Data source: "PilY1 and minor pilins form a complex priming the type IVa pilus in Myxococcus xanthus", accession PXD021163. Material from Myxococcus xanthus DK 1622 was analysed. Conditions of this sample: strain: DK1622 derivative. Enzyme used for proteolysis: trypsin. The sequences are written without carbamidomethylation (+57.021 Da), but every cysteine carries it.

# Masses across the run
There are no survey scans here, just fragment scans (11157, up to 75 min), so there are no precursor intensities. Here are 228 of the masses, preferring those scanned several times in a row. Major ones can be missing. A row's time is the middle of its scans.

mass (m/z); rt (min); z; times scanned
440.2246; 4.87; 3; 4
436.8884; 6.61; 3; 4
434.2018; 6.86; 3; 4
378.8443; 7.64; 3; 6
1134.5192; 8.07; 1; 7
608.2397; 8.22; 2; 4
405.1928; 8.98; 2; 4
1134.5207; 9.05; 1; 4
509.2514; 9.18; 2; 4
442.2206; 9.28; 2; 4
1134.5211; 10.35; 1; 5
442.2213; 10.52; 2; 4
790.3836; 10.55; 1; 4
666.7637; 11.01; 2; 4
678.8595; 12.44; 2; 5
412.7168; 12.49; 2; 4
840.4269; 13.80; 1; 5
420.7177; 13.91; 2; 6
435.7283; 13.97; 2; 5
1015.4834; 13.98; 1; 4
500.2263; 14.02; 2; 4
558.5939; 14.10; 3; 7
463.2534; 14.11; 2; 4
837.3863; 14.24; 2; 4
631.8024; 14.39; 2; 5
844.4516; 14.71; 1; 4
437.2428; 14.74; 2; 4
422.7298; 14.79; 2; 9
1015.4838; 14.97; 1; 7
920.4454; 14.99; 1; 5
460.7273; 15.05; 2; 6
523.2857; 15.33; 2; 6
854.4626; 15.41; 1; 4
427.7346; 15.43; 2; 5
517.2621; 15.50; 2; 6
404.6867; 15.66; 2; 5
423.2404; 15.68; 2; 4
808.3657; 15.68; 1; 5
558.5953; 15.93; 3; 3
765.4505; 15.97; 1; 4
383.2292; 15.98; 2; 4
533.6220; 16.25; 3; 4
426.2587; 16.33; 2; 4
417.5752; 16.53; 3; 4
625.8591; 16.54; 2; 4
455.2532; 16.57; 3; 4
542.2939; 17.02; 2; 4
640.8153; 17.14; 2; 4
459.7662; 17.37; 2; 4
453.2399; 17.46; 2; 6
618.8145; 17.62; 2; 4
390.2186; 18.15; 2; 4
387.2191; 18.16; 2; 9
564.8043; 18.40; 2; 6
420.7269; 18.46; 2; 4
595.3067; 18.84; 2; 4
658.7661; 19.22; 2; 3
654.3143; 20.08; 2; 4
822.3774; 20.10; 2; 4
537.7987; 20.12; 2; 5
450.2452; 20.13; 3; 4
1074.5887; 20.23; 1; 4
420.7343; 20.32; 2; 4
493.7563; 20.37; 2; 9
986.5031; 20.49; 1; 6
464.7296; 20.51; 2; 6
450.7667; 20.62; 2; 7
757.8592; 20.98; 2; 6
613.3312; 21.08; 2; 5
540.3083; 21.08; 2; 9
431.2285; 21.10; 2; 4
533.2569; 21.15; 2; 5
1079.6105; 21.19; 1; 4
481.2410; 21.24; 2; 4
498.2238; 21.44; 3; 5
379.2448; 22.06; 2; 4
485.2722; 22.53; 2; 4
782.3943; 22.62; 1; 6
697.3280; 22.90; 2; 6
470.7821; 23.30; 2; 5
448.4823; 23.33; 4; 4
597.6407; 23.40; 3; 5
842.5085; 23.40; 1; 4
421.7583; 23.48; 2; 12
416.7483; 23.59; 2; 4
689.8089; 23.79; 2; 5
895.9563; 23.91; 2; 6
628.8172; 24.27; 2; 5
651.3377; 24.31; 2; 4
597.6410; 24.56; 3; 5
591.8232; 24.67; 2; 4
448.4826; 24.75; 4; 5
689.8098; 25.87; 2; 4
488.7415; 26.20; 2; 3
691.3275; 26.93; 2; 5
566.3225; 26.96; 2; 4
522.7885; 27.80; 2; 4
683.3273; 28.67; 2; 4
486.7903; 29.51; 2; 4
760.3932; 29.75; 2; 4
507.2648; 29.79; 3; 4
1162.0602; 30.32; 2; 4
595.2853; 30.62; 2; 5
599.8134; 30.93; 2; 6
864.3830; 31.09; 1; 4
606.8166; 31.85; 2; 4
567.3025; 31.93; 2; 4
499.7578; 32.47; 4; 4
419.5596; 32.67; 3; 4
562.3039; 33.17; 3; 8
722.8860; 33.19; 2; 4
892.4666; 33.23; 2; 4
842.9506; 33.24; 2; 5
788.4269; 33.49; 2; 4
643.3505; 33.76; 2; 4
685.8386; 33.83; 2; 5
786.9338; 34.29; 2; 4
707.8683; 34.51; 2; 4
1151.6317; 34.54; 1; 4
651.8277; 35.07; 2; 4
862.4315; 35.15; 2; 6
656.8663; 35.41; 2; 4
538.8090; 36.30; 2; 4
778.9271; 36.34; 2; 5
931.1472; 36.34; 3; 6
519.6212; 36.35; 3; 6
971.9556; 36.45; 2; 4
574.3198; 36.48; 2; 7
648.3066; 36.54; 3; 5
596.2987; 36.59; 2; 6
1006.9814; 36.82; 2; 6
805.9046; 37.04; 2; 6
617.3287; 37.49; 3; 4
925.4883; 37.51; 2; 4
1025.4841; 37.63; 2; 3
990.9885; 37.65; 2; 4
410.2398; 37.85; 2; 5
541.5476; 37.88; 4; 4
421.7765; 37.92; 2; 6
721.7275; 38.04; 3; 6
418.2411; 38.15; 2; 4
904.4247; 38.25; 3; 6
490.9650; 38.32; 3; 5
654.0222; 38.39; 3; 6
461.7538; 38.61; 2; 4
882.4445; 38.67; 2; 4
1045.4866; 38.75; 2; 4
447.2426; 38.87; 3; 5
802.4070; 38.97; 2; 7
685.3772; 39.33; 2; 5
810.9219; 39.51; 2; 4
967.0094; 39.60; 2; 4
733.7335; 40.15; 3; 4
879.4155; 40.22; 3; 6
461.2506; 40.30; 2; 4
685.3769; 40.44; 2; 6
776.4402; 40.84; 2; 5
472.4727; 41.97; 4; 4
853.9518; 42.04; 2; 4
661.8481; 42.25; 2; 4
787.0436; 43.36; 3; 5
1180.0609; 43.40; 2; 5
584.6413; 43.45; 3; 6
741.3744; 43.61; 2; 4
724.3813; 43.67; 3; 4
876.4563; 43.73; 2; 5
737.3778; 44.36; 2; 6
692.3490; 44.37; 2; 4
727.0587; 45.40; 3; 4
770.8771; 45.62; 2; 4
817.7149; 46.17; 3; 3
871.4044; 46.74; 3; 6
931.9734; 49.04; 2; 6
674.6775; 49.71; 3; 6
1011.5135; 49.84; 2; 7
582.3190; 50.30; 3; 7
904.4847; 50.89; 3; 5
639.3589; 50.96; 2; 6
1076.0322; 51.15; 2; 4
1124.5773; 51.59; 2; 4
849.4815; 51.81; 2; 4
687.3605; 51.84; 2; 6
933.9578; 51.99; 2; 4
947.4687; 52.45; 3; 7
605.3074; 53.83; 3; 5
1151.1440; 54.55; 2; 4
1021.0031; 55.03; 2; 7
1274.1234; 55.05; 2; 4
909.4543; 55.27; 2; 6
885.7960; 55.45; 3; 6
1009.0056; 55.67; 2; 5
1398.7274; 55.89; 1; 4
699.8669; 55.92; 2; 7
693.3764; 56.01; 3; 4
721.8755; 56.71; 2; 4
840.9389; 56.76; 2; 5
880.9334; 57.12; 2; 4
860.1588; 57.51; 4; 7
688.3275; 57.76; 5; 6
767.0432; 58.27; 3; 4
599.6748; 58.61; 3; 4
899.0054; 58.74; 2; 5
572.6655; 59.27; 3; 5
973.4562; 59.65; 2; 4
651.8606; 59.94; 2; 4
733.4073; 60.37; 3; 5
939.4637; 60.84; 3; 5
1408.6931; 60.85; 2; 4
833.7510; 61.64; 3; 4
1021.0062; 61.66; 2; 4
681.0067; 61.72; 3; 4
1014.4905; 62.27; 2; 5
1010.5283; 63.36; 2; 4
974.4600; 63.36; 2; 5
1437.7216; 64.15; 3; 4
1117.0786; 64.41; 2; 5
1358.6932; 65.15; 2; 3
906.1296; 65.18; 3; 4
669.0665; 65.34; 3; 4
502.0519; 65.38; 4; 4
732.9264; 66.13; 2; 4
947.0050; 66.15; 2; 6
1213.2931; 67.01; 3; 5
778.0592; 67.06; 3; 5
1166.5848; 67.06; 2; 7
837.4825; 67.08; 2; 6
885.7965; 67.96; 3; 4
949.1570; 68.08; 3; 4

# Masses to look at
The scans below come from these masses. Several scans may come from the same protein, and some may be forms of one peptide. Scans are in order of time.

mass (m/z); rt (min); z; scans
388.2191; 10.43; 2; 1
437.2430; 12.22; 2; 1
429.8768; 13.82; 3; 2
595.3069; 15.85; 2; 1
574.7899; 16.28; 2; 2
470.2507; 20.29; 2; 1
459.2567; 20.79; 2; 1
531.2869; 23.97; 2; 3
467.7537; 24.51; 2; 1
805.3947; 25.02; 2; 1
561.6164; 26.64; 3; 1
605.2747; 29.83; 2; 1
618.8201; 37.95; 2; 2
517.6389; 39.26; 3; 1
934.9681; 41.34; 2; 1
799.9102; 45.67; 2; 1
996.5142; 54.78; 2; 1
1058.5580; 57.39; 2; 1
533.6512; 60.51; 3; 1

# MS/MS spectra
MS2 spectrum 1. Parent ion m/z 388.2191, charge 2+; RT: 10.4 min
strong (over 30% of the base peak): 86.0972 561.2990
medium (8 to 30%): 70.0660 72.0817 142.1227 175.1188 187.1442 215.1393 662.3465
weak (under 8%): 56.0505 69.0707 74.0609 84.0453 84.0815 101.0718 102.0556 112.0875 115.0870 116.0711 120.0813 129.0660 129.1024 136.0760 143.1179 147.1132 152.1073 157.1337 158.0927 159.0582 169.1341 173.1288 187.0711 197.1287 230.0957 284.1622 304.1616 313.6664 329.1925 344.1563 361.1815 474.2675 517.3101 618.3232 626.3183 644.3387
Assignments:
ion	m/z
y1	175.1188
y2	304.1616
y3	361.1815
y4	474.2675
y5	561.2990
y6	662.3465
b2	215.1393
y1-NH3	158.0927
y3-NH3	344.1563
y6-H2O	644.3387
b2-H2O	197.1287
b3-H2O	284.1622
a2	187.1442
GE internal	187.0711
Imm-T	74.0609
Imm-E-H2O	84.0453
Imm-L/I	86.0972
Imm-E	102.0556
Imm-R-NH3	112.0875
Match: ITSLGER
Est. probability: 0.99
Protein: Methyl accepting chemotaxis protein (MXAN_3668, Q1D668)

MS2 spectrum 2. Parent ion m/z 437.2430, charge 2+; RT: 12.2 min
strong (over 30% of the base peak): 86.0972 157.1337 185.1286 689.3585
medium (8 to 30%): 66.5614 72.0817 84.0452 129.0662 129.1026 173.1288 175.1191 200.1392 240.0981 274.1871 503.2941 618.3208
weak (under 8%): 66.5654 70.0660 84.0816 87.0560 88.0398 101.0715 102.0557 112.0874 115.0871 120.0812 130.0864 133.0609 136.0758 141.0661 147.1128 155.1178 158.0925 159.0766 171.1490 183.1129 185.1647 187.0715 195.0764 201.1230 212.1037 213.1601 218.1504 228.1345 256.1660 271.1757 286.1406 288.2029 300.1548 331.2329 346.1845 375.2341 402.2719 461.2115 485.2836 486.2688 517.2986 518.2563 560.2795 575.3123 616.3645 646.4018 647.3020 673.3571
Assignments:
ion	m/z
y1	175.1191
y2	288.2029
y3	375.2341
y4	503.2941
y5	618.3208
y6	689.3585
b2	185.1286
b3	256.1660
y1-NH3	158.0925
y2-NH3	271.1757
y4-H2O	485.2836
y4-NH3	486.2688
a2	157.1337
AD-CO internal	159.0766
SI-CO internal	173.1288
SI-H2O internal	183.1129
AD internal	187.0715
SI internal	201.1230
LAD internal	300.1548
Imm-Q-NH3	84.0452
Imm-L/I	86.0972
Imm-D	88.0398
Imm-Q	101.0715
Imm-R-NH3	112.0874
Match: ALADQSIR
Est. probability: 0.99
Protein: Methyl accepting chemotaxis protein (MXAN_3668, Q1D668)

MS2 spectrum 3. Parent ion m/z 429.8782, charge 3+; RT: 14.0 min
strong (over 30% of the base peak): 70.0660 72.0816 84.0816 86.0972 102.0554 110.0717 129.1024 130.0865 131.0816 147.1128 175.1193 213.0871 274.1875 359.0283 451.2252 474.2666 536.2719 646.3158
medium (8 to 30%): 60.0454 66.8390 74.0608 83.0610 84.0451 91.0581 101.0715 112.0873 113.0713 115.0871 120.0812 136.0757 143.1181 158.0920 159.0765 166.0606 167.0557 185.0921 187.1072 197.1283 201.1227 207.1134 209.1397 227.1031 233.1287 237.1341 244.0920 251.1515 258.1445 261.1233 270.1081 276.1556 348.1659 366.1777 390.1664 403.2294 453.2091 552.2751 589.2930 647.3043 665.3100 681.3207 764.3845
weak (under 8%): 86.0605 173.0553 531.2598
Assignments:
ion	m/z
y1	147.1128
y1²⁺	74.0608
y2	276.1556
y4	536.2719
y5	665.3100
y6	764.3845
y7²⁺	451.2252
b2	159.0765
y1-H2O	129.1024
y1-NH3	130.0865
y2-H2O	258.1445
y5-H2O	647.3043
a2	131.0816
HV-CO internal	209.1397
EP internal	227.1031
PY-CO internal	233.1287
HV internal	237.1341
IH internal	251.1515
PY internal	261.1233
DIH internal	366.1777
EPY internal	390.1664
SDIH internal	453.2091
Imm-S	60.0454
Imm-P	70.0660
Imm-V	72.0816
Imm-E-H2O	84.0451
Imm-K-NH3	84.0816
Imm-L/I	86.0972
Imm-E	102.0554
Imm-H	110.0717
Imm-Y	136.0757
Match: ASDIHVEPYEK
Est. probability: 0.99
Protein: Type IV pilus assembly ATPase PilB (pilB, Q1D098)

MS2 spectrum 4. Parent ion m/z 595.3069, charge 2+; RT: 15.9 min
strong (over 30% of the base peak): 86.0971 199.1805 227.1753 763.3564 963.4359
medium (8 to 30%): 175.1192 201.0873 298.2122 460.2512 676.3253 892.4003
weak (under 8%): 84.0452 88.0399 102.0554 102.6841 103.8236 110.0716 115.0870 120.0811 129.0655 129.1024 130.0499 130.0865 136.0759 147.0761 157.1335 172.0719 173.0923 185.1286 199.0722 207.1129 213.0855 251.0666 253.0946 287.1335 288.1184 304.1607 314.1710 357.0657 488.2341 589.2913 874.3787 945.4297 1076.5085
Assignments:
ion	m/z
y1	175.1192
y2	304.1607
y4	460.2512
y5	589.2913
y6	676.3253
y7	763.3564
y8	892.4003
y9	963.4359
b2	227.1753
b3	298.2122
y2-NH3	287.1335
y9-H2O	945.4297
a2	199.1805
LA-CO internal	157.1335
AE-CO internal	173.0923
LA internal	185.1286
AE internal	201.0873
AES internal	288.1184
LAE internal	314.1710
Imm-E-H2O	84.0452
Imm-L/I	86.0971
Imm-E	102.0554
Match: LLAESSEGVER
Est. probability: 0.99
Protein: Polyglutamate synthase CapA (MXAN_4905, Q1D2R1)

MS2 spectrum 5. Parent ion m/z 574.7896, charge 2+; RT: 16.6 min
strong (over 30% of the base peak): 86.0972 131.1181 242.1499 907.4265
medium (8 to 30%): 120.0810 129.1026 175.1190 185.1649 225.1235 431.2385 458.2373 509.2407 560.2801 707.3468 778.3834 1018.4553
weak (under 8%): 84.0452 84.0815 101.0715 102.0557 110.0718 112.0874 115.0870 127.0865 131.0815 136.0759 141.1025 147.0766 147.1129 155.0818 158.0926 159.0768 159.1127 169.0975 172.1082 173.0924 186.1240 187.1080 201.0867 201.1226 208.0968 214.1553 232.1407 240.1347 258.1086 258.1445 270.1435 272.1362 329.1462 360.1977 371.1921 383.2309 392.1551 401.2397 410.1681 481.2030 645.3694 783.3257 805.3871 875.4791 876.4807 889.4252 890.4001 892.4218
Assignments:
ion	m/z
y1	175.1190
y2	232.1407
y3	360.1977
y4	431.2385
y5	560.2801
y6	707.3468
y7	778.3834
y8	907.4265
b2	242.1499
b3	371.1921
y1-NH3	158.0926
y8-NH3	890.4001
y9-NH3	1018.4553
y9-H2O²⁺	509.2407
b2-NH3	225.1235
a2	214.1553
EA-CO internal	173.0924
EA internal	201.0867
QE internal	258.1086
QEA internal	329.1462
Imm-E-H2O	84.0452
Imm-L/I	86.0972
Imm-Q	101.0715
Imm-E	102.0557
Imm-R-NH3	112.0874
Imm-F	120.0810
Match: LQEAFEAQGR
Est. probability: 0.99
Protein: Methyl accepting chemotaxis protein (MXAN_3668, Q1D668)

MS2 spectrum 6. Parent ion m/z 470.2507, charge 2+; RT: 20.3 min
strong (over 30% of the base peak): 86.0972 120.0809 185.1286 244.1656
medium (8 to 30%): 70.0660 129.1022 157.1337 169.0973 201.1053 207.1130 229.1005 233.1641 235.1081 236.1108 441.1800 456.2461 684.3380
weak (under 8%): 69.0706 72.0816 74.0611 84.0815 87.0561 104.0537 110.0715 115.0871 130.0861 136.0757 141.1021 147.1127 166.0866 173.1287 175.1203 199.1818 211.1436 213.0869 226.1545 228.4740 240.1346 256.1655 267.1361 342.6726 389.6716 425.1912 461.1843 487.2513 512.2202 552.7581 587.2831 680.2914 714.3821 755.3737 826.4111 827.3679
Assignments:
ion	m/z
y1	147.1127
y2	244.1656
y4	456.2461
y5	587.2831
y6	684.3380
y6²⁺	342.6726
y7	755.3737
y8	826.4111
b2	185.1286
b3	256.1655
y1-H2O	129.1022
y1-NH3	130.0861
y2-H2O	226.1545
a2	157.1337
AP-CO internal	141.1021
AP internal	169.0973
PM-CO internal	201.1053
PD internal	213.0869
PM internal	229.1005
AAP internal	240.1346
PMPD internal	441.1800
Imm-P	70.0660
Imm-K-NH3	84.0815
Imm-L/I	86.0972
Imm-M	104.0537
Match: IAAPMPDPK
Est. probability: 0.99
Protein: Uncharacterized protein (MXAN_0875, Q1DDY7)

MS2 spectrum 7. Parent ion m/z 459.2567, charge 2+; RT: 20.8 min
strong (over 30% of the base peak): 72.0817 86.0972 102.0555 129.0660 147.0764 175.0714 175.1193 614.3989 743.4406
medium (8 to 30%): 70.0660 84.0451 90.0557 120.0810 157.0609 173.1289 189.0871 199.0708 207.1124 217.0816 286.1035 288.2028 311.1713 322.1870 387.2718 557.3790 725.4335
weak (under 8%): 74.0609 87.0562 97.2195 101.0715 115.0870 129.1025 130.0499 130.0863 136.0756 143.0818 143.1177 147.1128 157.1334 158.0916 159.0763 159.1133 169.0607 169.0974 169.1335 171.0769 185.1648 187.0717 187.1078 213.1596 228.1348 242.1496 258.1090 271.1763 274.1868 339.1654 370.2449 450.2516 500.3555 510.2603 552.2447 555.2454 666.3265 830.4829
Assignments:
ion	m/z
y1	175.1193
y2	288.2028
y3	387.2718
y4	500.3555
y5	557.3790
y6	614.3989
y7	743.4406
b2	175.0714
y1-NH3	158.0916
y2-NH3	271.1763
y3-NH3	370.2449
y7-H2O	725.4335
b2-H2O	157.0609
b3-H2O	286.1035
a2	147.0764
precursor-H2O²⁺	450.2516
EG-CO internal	159.0763
EG-H2O internal	169.0607
LV-CO internal	185.1648
EG internal	187.0717
SE-CO internal	189.0871
SE-H2O internal	199.0708
LV internal	213.1596
SE internal	217.0816
GGL internal	228.1348
Imm-V	72.0817
Imm-E-H2O	84.0451
Imm-L/I	86.0972
Imm-E	102.0555
Match: SSEGGLVLR
Est. probability: 0.99
Protein: Methyl accepting chemotaxis protein (MXAN_3668, Q1D668)

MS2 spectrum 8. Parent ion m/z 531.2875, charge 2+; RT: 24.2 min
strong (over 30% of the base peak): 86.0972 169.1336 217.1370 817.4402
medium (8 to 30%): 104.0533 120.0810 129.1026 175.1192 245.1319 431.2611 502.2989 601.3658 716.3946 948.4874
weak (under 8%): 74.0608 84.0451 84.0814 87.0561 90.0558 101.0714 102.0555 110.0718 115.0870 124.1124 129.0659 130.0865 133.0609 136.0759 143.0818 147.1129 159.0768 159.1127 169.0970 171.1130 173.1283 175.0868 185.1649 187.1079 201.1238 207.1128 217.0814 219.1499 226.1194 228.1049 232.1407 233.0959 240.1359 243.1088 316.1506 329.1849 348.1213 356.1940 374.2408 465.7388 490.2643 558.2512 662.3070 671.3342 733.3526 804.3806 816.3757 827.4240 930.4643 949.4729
Assignments:
ion	m/z
y1	147.1129
y3	374.2408
y4	431.2611
y5	502.2989
y6	601.3658
y7	716.3946
y8	817.4402
y9	948.4874
b2	245.1319
y1-H2O	129.1026
y1-NH3	130.0865
y9-H2O	930.4643
y9-H2O²⁺	465.7388
a2	217.1370
AG-CO internal	101.0714
AG internal	129.0659
VA internal	171.1130
TD internal	217.0814
MT internal	233.0959
AGN internal	243.1088
TDV internal	316.1506
MTD internal	348.1213
AGNI internal	356.1940
Imm-T	74.0608
Imm-K-NH3	84.0814
Imm-L/I	86.0972
Imm-N	87.0561
Imm-M	104.0533
Match: IMTDVAGNIK
Est. probability: 0.99
Protein: Malate dehydrogenase (mdh, Q6ZZC6)

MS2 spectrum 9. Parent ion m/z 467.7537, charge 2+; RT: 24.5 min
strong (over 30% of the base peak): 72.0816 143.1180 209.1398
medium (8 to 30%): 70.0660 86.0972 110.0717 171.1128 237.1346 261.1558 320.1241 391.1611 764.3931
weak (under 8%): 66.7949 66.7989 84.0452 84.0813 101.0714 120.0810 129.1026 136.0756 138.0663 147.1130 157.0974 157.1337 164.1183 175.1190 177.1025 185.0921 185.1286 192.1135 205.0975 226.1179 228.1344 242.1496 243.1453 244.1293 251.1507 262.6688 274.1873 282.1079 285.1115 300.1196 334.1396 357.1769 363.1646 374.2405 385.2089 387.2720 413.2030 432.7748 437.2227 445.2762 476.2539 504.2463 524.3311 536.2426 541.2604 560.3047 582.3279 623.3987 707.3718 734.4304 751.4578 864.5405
Assignments:
ion	m/z
y1	147.1130
y2	261.1558
y3	374.2405
y4	445.2762
y5	560.3047
y6	707.3718
y7	764.3931
b2	171.1128
b3	228.1344
y1-H2O	129.1026
y2-H2O	243.1453
y2-NH3	244.1293
a2	143.1180
VG internal	157.0974
AI-CO internal	157.1337
GF-CO internal	177.1025
AI internal	185.1286
GF internal	205.0975
GFD internal	320.1241
FDA internal	334.1396
GFDA internal	391.1611
Imm-V	72.0816
Imm-K-NH3	84.0813
Imm-L/I	86.0972
Imm-F	120.0810
Match: AVGFDAINK
Est. probability: 0.99
Protein: DNA-directed RNA polymerase subunit beta' (rpoC, Q1D7U2)
Likely co-fragmented peptide: HVPSDIQVHLVR, 3+, precursor 467.27. Ions: y1 175.1190, b2 237.1346, y2 274.1873, y3 387.2720, y4 524.3311, b5 536.2426, y5 623.3987, y6 751.4578, y7 864.5405

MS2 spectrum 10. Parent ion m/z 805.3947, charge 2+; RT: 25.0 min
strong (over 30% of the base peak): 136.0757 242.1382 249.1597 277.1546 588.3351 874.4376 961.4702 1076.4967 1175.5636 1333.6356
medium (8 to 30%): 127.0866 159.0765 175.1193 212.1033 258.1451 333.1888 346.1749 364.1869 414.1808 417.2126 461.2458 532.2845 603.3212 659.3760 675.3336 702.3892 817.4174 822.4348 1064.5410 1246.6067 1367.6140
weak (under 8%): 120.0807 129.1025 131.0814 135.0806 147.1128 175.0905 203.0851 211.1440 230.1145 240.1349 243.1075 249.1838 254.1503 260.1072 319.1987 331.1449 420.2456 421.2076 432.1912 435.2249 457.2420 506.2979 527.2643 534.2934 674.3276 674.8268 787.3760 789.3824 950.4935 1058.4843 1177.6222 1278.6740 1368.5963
Assignments:
ion	m/z
y1	175.1193
y3	333.1888
y5	461.2458
y6	532.2845
y7	603.3212
y8	702.3892
y9	817.4174
y10	874.4376
y11	961.4702
y12	1076.4967
y13	1175.5636
y14	1246.6067
y15	1333.6356
b2	277.1546
b3	364.1869
b4	435.2249
b5	534.2934
y12-H2O	1058.4843
b3-H2O	346.1749
b4-H2O	417.2126
a2	249.1597
a5	506.2979
SA-CO internal	131.0814
SA internal	159.0765
AAS-H2O internal	212.1033
AAS internal	230.1145
SAV-H2O internal	240.1349
SAV internal	258.1451
Imm-Y	136.0757
Match: YLSAVDSGDVAAGAASR
Est. probability: 0.99
Protein: Transporter, solute:sodium symporter (SSS) family (MXAN_6190, Q1CZ52)
Likely co-fragmented peptide: AMQTINQYAPATATK, 2+, precursor 804.91. Ions: y1 147.1128, b2 203.0851, y3 319.1987, b3 331.1449, y4 420.2456, b4 432.1912, y6 588.3351, y7 659.3760, b7 787.3760, y8 822.4348, y9 950.4935, y10 1064.5410, y11 1177.6222, y12 1278.6740

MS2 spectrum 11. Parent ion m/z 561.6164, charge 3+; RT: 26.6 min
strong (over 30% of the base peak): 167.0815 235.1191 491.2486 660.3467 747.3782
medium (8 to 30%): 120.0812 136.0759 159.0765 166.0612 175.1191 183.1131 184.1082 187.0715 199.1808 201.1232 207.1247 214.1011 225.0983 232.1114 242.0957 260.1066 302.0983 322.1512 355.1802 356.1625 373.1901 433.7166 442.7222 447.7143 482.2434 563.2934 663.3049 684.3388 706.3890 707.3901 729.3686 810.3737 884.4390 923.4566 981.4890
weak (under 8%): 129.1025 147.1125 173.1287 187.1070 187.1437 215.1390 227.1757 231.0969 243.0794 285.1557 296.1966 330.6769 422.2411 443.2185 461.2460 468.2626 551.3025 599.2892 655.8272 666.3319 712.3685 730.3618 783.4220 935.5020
Assignments:
ion	m/z
y1	175.1191
y4	563.2934
y5	660.3467
y5²⁺	330.6769
y6	747.3782
y7	884.4390
y7²⁺	442.7222
y8	981.4890
y8²⁺	491.2486
y10²⁺	599.2892
y11²⁺	655.8272
y12²⁺	712.3685
b2	260.1066
b3	373.1901
y6-H2O	729.3686
y7-H2O²⁺	433.7166
y8-H2O²⁺	482.2434
b2-H2O	242.0957
b2-NH3	243.0794
b3-H2O	355.1802
b3-NH3	356.1625
b4-H2O	468.2626
b6-H2O	684.3388
a2	232.1114
LT-CO internal	187.1437
LL-CO internal	199.1808
PH-CO internal	207.1247
LT internal	215.1390
HS internal	225.0983
LL internal	227.1757
PH internal	235.1191
PHS internal	322.1512
Imm-Y	136.0759
Match: QMLLTDPHSPPQYR
Est. probability: 0.99
Protein: Peptidase, M13 (Neprilysin) family (MXAN_3160, Q1D7L0)
Likely co-fragmented peptide: VTLFSDSQAR, 2+, precursor 562.29. Ions: b2 201.1232, y4 461.2460, y6 663.3049, y7 810.3737, y8 923.4566

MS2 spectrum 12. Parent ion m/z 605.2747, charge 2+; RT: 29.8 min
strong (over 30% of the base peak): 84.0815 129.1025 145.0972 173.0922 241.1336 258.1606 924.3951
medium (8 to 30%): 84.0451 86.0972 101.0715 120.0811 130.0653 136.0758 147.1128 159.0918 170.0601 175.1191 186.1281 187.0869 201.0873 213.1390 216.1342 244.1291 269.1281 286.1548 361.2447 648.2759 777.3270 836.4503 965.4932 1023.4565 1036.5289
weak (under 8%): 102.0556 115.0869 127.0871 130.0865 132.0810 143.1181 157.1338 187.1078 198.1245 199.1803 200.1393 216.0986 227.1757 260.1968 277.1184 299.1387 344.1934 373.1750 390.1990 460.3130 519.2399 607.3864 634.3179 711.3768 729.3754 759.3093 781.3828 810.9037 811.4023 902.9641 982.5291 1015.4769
Assignments:
ion	m/z
y1	147.1128
y3	390.1990
y4	519.2399
y5	648.2759
y6	777.3270
y7	924.3951
y8	1023.4565
b2	286.1548
y1-H2O	129.1025
y1-NH3	130.0865
y3-NH3	373.1750
y6-H2O	759.3093
a2	258.1606
Imm-E-H2O	84.0451
Imm-K-NH3	84.0815
Imm-E	102.0556
Imm-F	120.0811
Imm-W	159.0918
Match: WVFEEENEK
Est. probability: 0.99
Protein: DNA-directed RNA polymerase subunit beta' (rpoC, Q1D7U2)
Likely co-fragmented peptide: TAAENDFVTLK, 2+, precursor 604.81. Ions: b2 173.0922, b3 244.1291, y2 260.1968, y3 361.2447, y4 460.3130, y7 836.4503, y8 965.4932, y9 1036.5289

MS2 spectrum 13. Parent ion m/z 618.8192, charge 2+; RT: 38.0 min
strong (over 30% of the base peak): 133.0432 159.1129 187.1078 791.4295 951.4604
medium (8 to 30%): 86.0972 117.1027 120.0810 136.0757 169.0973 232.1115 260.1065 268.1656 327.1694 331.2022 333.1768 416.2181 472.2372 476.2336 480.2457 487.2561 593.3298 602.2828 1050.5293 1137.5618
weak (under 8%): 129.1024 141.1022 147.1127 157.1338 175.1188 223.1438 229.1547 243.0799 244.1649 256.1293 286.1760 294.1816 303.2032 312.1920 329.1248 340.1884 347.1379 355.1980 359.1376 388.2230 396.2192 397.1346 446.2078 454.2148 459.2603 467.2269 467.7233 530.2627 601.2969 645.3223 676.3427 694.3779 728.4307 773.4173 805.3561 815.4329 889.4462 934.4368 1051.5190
Assignments:
ion	m/z
y1	147.1127
y3	333.1768
y4	480.2457
y5	593.3298
y6	694.3779
y7	791.4295
y7²⁺	396.2192
y8	951.4604
y8²⁺	476.2336
y9	1050.5293
y10	1137.5618
b2	187.1078
b3	286.1760
b4	446.2078
y1-H2O	129.1024
y7-H2O	773.4173
y8-NH3	934.4368
y8-H2O²⁺	467.2269
y8-NH3²⁺	467.7233
b2-H2O	169.0973
b3-H2O	268.1656
a2	159.1129
VC-CO internal	232.1115
VC internal	260.1065
PTL-H2O internal	294.1816
PTL internal	312.1920
SVC internal	347.1379
CPT internal	359.1376
PTLF internal	459.2603
PTLFGE internal	645.3223
Imm-L/I	86.0972
Imm-F	120.0810
Imm-C(cam)	133.0432
Match: VSVCPTLFGEK
Est. probability: 0.99
Protein: Type IV pilus assembly ATPase PilB (pilB, Q1D098)

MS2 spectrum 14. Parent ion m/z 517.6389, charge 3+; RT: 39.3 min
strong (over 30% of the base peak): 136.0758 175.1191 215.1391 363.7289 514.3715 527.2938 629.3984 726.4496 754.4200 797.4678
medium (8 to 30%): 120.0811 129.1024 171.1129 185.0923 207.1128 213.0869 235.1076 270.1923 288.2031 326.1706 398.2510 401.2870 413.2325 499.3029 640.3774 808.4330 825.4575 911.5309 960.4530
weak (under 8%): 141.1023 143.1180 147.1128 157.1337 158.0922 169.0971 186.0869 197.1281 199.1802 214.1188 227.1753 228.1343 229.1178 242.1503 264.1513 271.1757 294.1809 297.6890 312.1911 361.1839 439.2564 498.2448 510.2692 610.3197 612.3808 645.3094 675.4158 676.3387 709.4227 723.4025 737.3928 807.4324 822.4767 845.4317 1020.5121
Assignments:
ion	m/z
y1	175.1191
y2	288.2031
y3	401.2870
y4	514.3715
y5	629.3984
y6	726.4496
y6²⁺	363.7289
y8	911.5309
b2	270.1923
b3	398.2510
b4	527.2938
b4²⁺	264.1513
b5	640.3774
b6	754.4200
b7	825.4575
b7²⁺	413.2325
y1-NH3	158.0922
y2-NH3	271.1757
y6-NH3	709.4227
b4-NH3	510.2692
b6-NH3	737.3928
b7-NH3	808.4330
b9-NH3	1020.5121
a5	612.3808
a7	797.4678
AP-CO internal	141.1023
AP internal	169.0971
PD-CO internal	185.0923
NA internal	186.0869
II-CO internal	199.1802
PD internal	213.0869
II internal	227.1753
LN internal	228.1343
DI internal	229.1178
LQ internal	242.1503
PDI internal	326.1706
PDII internal	439.2564
Match: RLQELNAPDIIIR
Est. probability: 0.99
Protein: DNA-directed RNA polymerase subunit beta' (rpoC, Q1D7U2)

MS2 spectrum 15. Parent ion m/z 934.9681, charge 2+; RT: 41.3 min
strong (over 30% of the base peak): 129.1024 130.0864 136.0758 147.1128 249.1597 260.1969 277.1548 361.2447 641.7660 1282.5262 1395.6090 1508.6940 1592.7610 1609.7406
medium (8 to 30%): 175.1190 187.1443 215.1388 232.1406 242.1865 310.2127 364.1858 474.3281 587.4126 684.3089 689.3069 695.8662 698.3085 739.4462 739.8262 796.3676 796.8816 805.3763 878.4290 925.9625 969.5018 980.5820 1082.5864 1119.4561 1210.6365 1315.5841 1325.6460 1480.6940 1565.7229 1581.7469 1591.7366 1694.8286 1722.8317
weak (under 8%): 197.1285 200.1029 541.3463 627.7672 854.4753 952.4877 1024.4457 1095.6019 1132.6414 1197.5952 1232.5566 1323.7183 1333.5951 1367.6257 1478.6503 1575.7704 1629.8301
Assignments:
ion	m/z
y1	147.1128
y2	260.1969
y3	361.2447
y4	474.3281
y5	587.4126
y9	1132.6414
y11²⁺	695.8662
y14²⁺	878.4290
b2	277.1548
b3	364.1858
b8	1024.4457
b10	1282.5262
b10²⁺	641.7660
b11	1395.6090
b11²⁺	698.3085
b12	1508.6940
b13	1609.7406
b13²⁺	805.3763
b14	1722.8317
y1-H2O	129.1024
y1-NH3	130.0864
y2-H2O	242.1865
y13-NH3	1575.7704
b11-H2O²⁺	689.3069
b13-H2O	1591.7366
b13-H2O²⁺	796.3676
a2	249.1597
a12	1480.6940
a13	1581.7469
a14	1694.8286
precursor-H2O²⁺	925.9625
LT-CO internal	187.1443
LT-H2O internal	197.1285
LT internal	215.1388
Imm-Y	136.0758
Match: IYSDEEMREELLTIK
Est. probability: 0.50
Could also be: IYSDEEMREELITIK (prob. 0.50)
Protein: Uncharacterized protein (MXAN_6981, Q1CWX8)

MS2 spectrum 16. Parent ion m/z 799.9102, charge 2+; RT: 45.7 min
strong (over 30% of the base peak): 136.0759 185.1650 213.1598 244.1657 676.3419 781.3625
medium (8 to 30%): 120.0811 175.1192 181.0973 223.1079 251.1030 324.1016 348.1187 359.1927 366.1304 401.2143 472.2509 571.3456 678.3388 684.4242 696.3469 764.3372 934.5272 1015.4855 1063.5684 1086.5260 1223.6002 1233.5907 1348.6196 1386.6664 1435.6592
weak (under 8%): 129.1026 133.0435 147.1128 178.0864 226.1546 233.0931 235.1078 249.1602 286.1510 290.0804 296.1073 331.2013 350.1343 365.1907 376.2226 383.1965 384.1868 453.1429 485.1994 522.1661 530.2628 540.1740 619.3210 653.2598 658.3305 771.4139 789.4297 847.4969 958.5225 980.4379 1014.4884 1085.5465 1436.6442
Assignments:
ion	m/z
y1	147.1128
y2	244.1657
y3	359.1927
y5	571.3456
y6	684.4242
y7	847.4969
y8	934.5272
y9	1063.5684
y10	1223.6002
y11	1386.6664
b2	213.1598
b3	376.2226
y1-H2O	129.1026
y2-H2O	226.1546
a2	185.1650
YCE internal	453.1429
YCES internal	540.1740
Imm-C(cam)	133.0435
Imm-Y	136.0759
Match: VLYCESYIVLDPK
Est. probability: 0.99
Protein: DNA-directed RNA polymerase subunit beta' (rpoC, Q1D7U2)

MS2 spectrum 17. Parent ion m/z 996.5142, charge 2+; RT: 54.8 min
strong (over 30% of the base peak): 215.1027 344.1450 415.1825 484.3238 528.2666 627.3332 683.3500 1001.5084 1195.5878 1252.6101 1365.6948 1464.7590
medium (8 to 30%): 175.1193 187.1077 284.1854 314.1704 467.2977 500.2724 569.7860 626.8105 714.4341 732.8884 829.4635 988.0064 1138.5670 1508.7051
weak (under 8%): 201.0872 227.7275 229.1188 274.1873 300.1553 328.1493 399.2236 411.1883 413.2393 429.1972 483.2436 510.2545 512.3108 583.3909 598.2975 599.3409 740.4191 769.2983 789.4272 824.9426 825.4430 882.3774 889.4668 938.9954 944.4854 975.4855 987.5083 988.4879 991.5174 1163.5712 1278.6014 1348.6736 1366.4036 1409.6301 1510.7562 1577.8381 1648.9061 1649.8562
Assignments:
ion	m/z
y1	175.1193
y2	274.1873
y4	484.3238
y5	583.3909
y6	714.4341
y7	829.4635
y8	944.4854
y9	1001.5084
y10	1138.5670
y10²⁺	569.7860
y11	1195.5878
y11²⁺	598.2975
y12	1252.6101
y12²⁺	626.8105
y13	1365.6948
y13²⁺	683.3500
y14	1464.7590
y14²⁺	732.8884
y15	1577.8381
y15²⁺	789.4272
y16²⁺	824.9426
y17²⁺	889.4668
y18²⁺	938.9954
b2	215.1027
b3	344.1450
b4	415.1825
b5	528.2666
b6	627.3332
b7	740.4191
b10	991.5174
b12	1163.5712
b13	1278.6014
b14	1409.6301
b15	1508.7051
y4-NH3	467.2977
y13-NH3	1348.6736
b5-H2O	510.2545
a2	187.1077
a5	500.2724
a6	599.3409
precursor-H2O²⁺	987.5083
precursor-NH3²⁺	988.0064
EA internal	201.0872
VE internal	229.1188
VEA internal	300.1553
EAL internal	314.1704
VEAL internal	413.2393
y16²⁺ iso1	825.4430
Match: DVEALVLGGHGDDMVPLVR
Est. probability: 0.99
Protein: Malate dehydrogenase (mdh, Q6ZZC6)

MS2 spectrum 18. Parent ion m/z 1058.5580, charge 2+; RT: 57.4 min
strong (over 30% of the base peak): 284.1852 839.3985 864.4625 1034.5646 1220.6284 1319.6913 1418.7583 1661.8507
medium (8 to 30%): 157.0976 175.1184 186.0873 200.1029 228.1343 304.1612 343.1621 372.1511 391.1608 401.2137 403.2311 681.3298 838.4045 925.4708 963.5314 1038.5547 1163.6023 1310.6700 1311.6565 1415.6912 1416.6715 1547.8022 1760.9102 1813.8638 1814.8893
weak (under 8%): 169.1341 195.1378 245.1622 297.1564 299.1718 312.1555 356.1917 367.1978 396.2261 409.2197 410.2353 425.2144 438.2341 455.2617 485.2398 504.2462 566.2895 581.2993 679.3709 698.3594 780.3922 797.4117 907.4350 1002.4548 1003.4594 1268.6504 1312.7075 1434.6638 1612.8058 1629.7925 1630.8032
Assignments:
ion	m/z
y1	175.1184
y2	304.1612
y3	403.2311
y4	566.2895
y5	679.3709
y7	864.4625
y8	963.5314
y9	1034.5646
y10	1163.6023
y11	1220.6284
y12	1319.6913
y13	1418.7583
y14	1547.8022
y15	1661.8507
y16	1760.9102
b2	157.0976
b3	228.1343
b4	356.1917
b5	455.2617
b8	797.4117
b5-NH3	438.2341
b7-NH3	681.3298
b8-NH3	780.3922
GQ internal	186.0873
AQ internal	200.1029
VAQ internal	299.1718
VNE internal	343.1621
Match: GVAQVNEVVGEAVGQLYVER
Est. probability: 0.99
Protein: Peptidase, M13 (Neprilysin) family (MXAN_3160, Q1D7L0)

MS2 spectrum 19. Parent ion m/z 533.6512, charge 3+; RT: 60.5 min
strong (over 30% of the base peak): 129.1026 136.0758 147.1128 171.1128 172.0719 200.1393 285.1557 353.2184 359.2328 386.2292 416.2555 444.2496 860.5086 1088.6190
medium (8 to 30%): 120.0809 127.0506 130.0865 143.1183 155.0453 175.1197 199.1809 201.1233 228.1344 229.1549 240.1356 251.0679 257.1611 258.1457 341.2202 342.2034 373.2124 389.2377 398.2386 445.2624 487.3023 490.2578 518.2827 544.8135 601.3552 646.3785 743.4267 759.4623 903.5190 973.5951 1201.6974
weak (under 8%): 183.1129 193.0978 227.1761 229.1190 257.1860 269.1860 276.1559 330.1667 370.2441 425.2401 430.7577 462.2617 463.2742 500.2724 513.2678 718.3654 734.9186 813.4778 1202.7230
Assignments:
ion	m/z
y1	147.1128
y2	276.1559
y3	389.2377
y4	518.2827
y5	646.3785
y6	759.4623
y7	860.5086
y7²⁺	430.7577
y8	973.5951
y8²⁺	487.3023
y9	1088.6190
y9²⁺	544.8135
y10	1201.6974
y10²⁺	601.3552
y13²⁺	743.4267
b2	171.1128
b3	285.1557
b4	398.2386
y1-H2O	129.1026
y1-NH3	130.0865
y2-H2O	258.1457
y4-H2O	500.2724
y13-NH3²⁺	734.9186
a2	143.1183
a3	257.1611
a4	370.2441
GN internal	172.0719
LL-CO internal	199.1809
NL-CO internal	200.1393
LD-CO internal	201.1233
LL internal	227.1761
NL internal	228.1344
LD internal	229.1190
DIT internal	330.1667
NLL internal	341.2202
LLD internal	342.2034
Match: IGNLLDITLKELEK
Est. probability: 0.99
Protein: DNA-directed RNA polymerase subunit beta' (rpoC, Q1D7U2)

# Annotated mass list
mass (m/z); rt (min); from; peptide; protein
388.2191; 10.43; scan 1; ITSLGER; Methyl accepting chemotaxis protein (Q1D668)
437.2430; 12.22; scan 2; ALADQSIR; Methyl accepting chemotaxis protein (Q1D668)
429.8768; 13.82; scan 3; ASDIHVEPYEK; pilB
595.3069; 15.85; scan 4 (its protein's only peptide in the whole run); LLAESSEGVER; Polyglutamate synthase CapA (Q1D2R1) (rests on one peptide)
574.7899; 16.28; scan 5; LQEAFEAQGR; Methyl accepting chemotaxis protein (Q1D668)
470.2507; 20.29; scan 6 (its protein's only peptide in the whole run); IAAPMPDPK; Uncharacterized protein (Q1DDY7) (rests on one peptide)
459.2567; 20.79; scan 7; SSEGGLVLR; Methyl accepting chemotaxis protein (Q1D668)
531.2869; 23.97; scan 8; IMTDVAGNIK; mdh
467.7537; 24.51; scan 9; AVGFDAINK; rpoC
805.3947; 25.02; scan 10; YLSAVDSGDVAAGAASR; Transporter, solute:sodium symporter (SSS) family (Q1CZ52)
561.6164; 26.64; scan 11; QMLLTDPHSPPQYR; Peptidase, M13 (Neprilysin) family (Q1D7L0)
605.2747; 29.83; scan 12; WVFEEENEK; rpoC
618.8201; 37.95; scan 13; VSVCPTLFGEK; pilB
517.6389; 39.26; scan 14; RLQELNAPDIIIR; rpoC
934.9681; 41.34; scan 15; IYSDEEMREELLTIK (I or L uncertain); Uncharacterized protein (Q1CWX8)
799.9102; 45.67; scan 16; VLYCESYIVLDPK; rpoC
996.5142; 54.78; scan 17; DVEALVLGGHGDDMVPLVR; mdh
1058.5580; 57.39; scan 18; GVAQVNEVVGEAVGQLYVER; Peptidase, M13 (Neprilysin) family (Q1D7L0)
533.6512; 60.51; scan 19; IGNLLDITLKELEK; rpoC

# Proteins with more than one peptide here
- Scans 1, 2, 5 and 7: 4 peptides of Methyl accepting chemotaxis protein (MXAN_3668, Q1D668). These scans cover residues 32-41, 112-120, 330-336 and 384-391 of its 510 residues.
- Scans 3 and 13: 2 peptides of Type IV pilus assembly ATPase PilB (pilB, Q1D098). These scans cover residues 195-205 and 268-278 of its 566 residues.
- Scans 8 and 17: 2 peptides of Malate dehydrogenase (mdh, Q6ZZC6). These scans cover residues 104-113 and 172-190 of its 314 residues.
- Scans 9, 12, 14, 16 and 19: 5 peptides of DNA-directed RNA polymerase subunit beta' (rpoC, Q1D7U2). These scans cover residues 124-150, 282-294, 574-582 and 1274-1282 of its 1403 residues.
- Scans 11 and 18: 2 peptides of Peptidase, M13 (Neprilysin) family (MXAN_3160, Q1D7L0). These scans cover residues 375-394 and 656-669 of its 703 residues.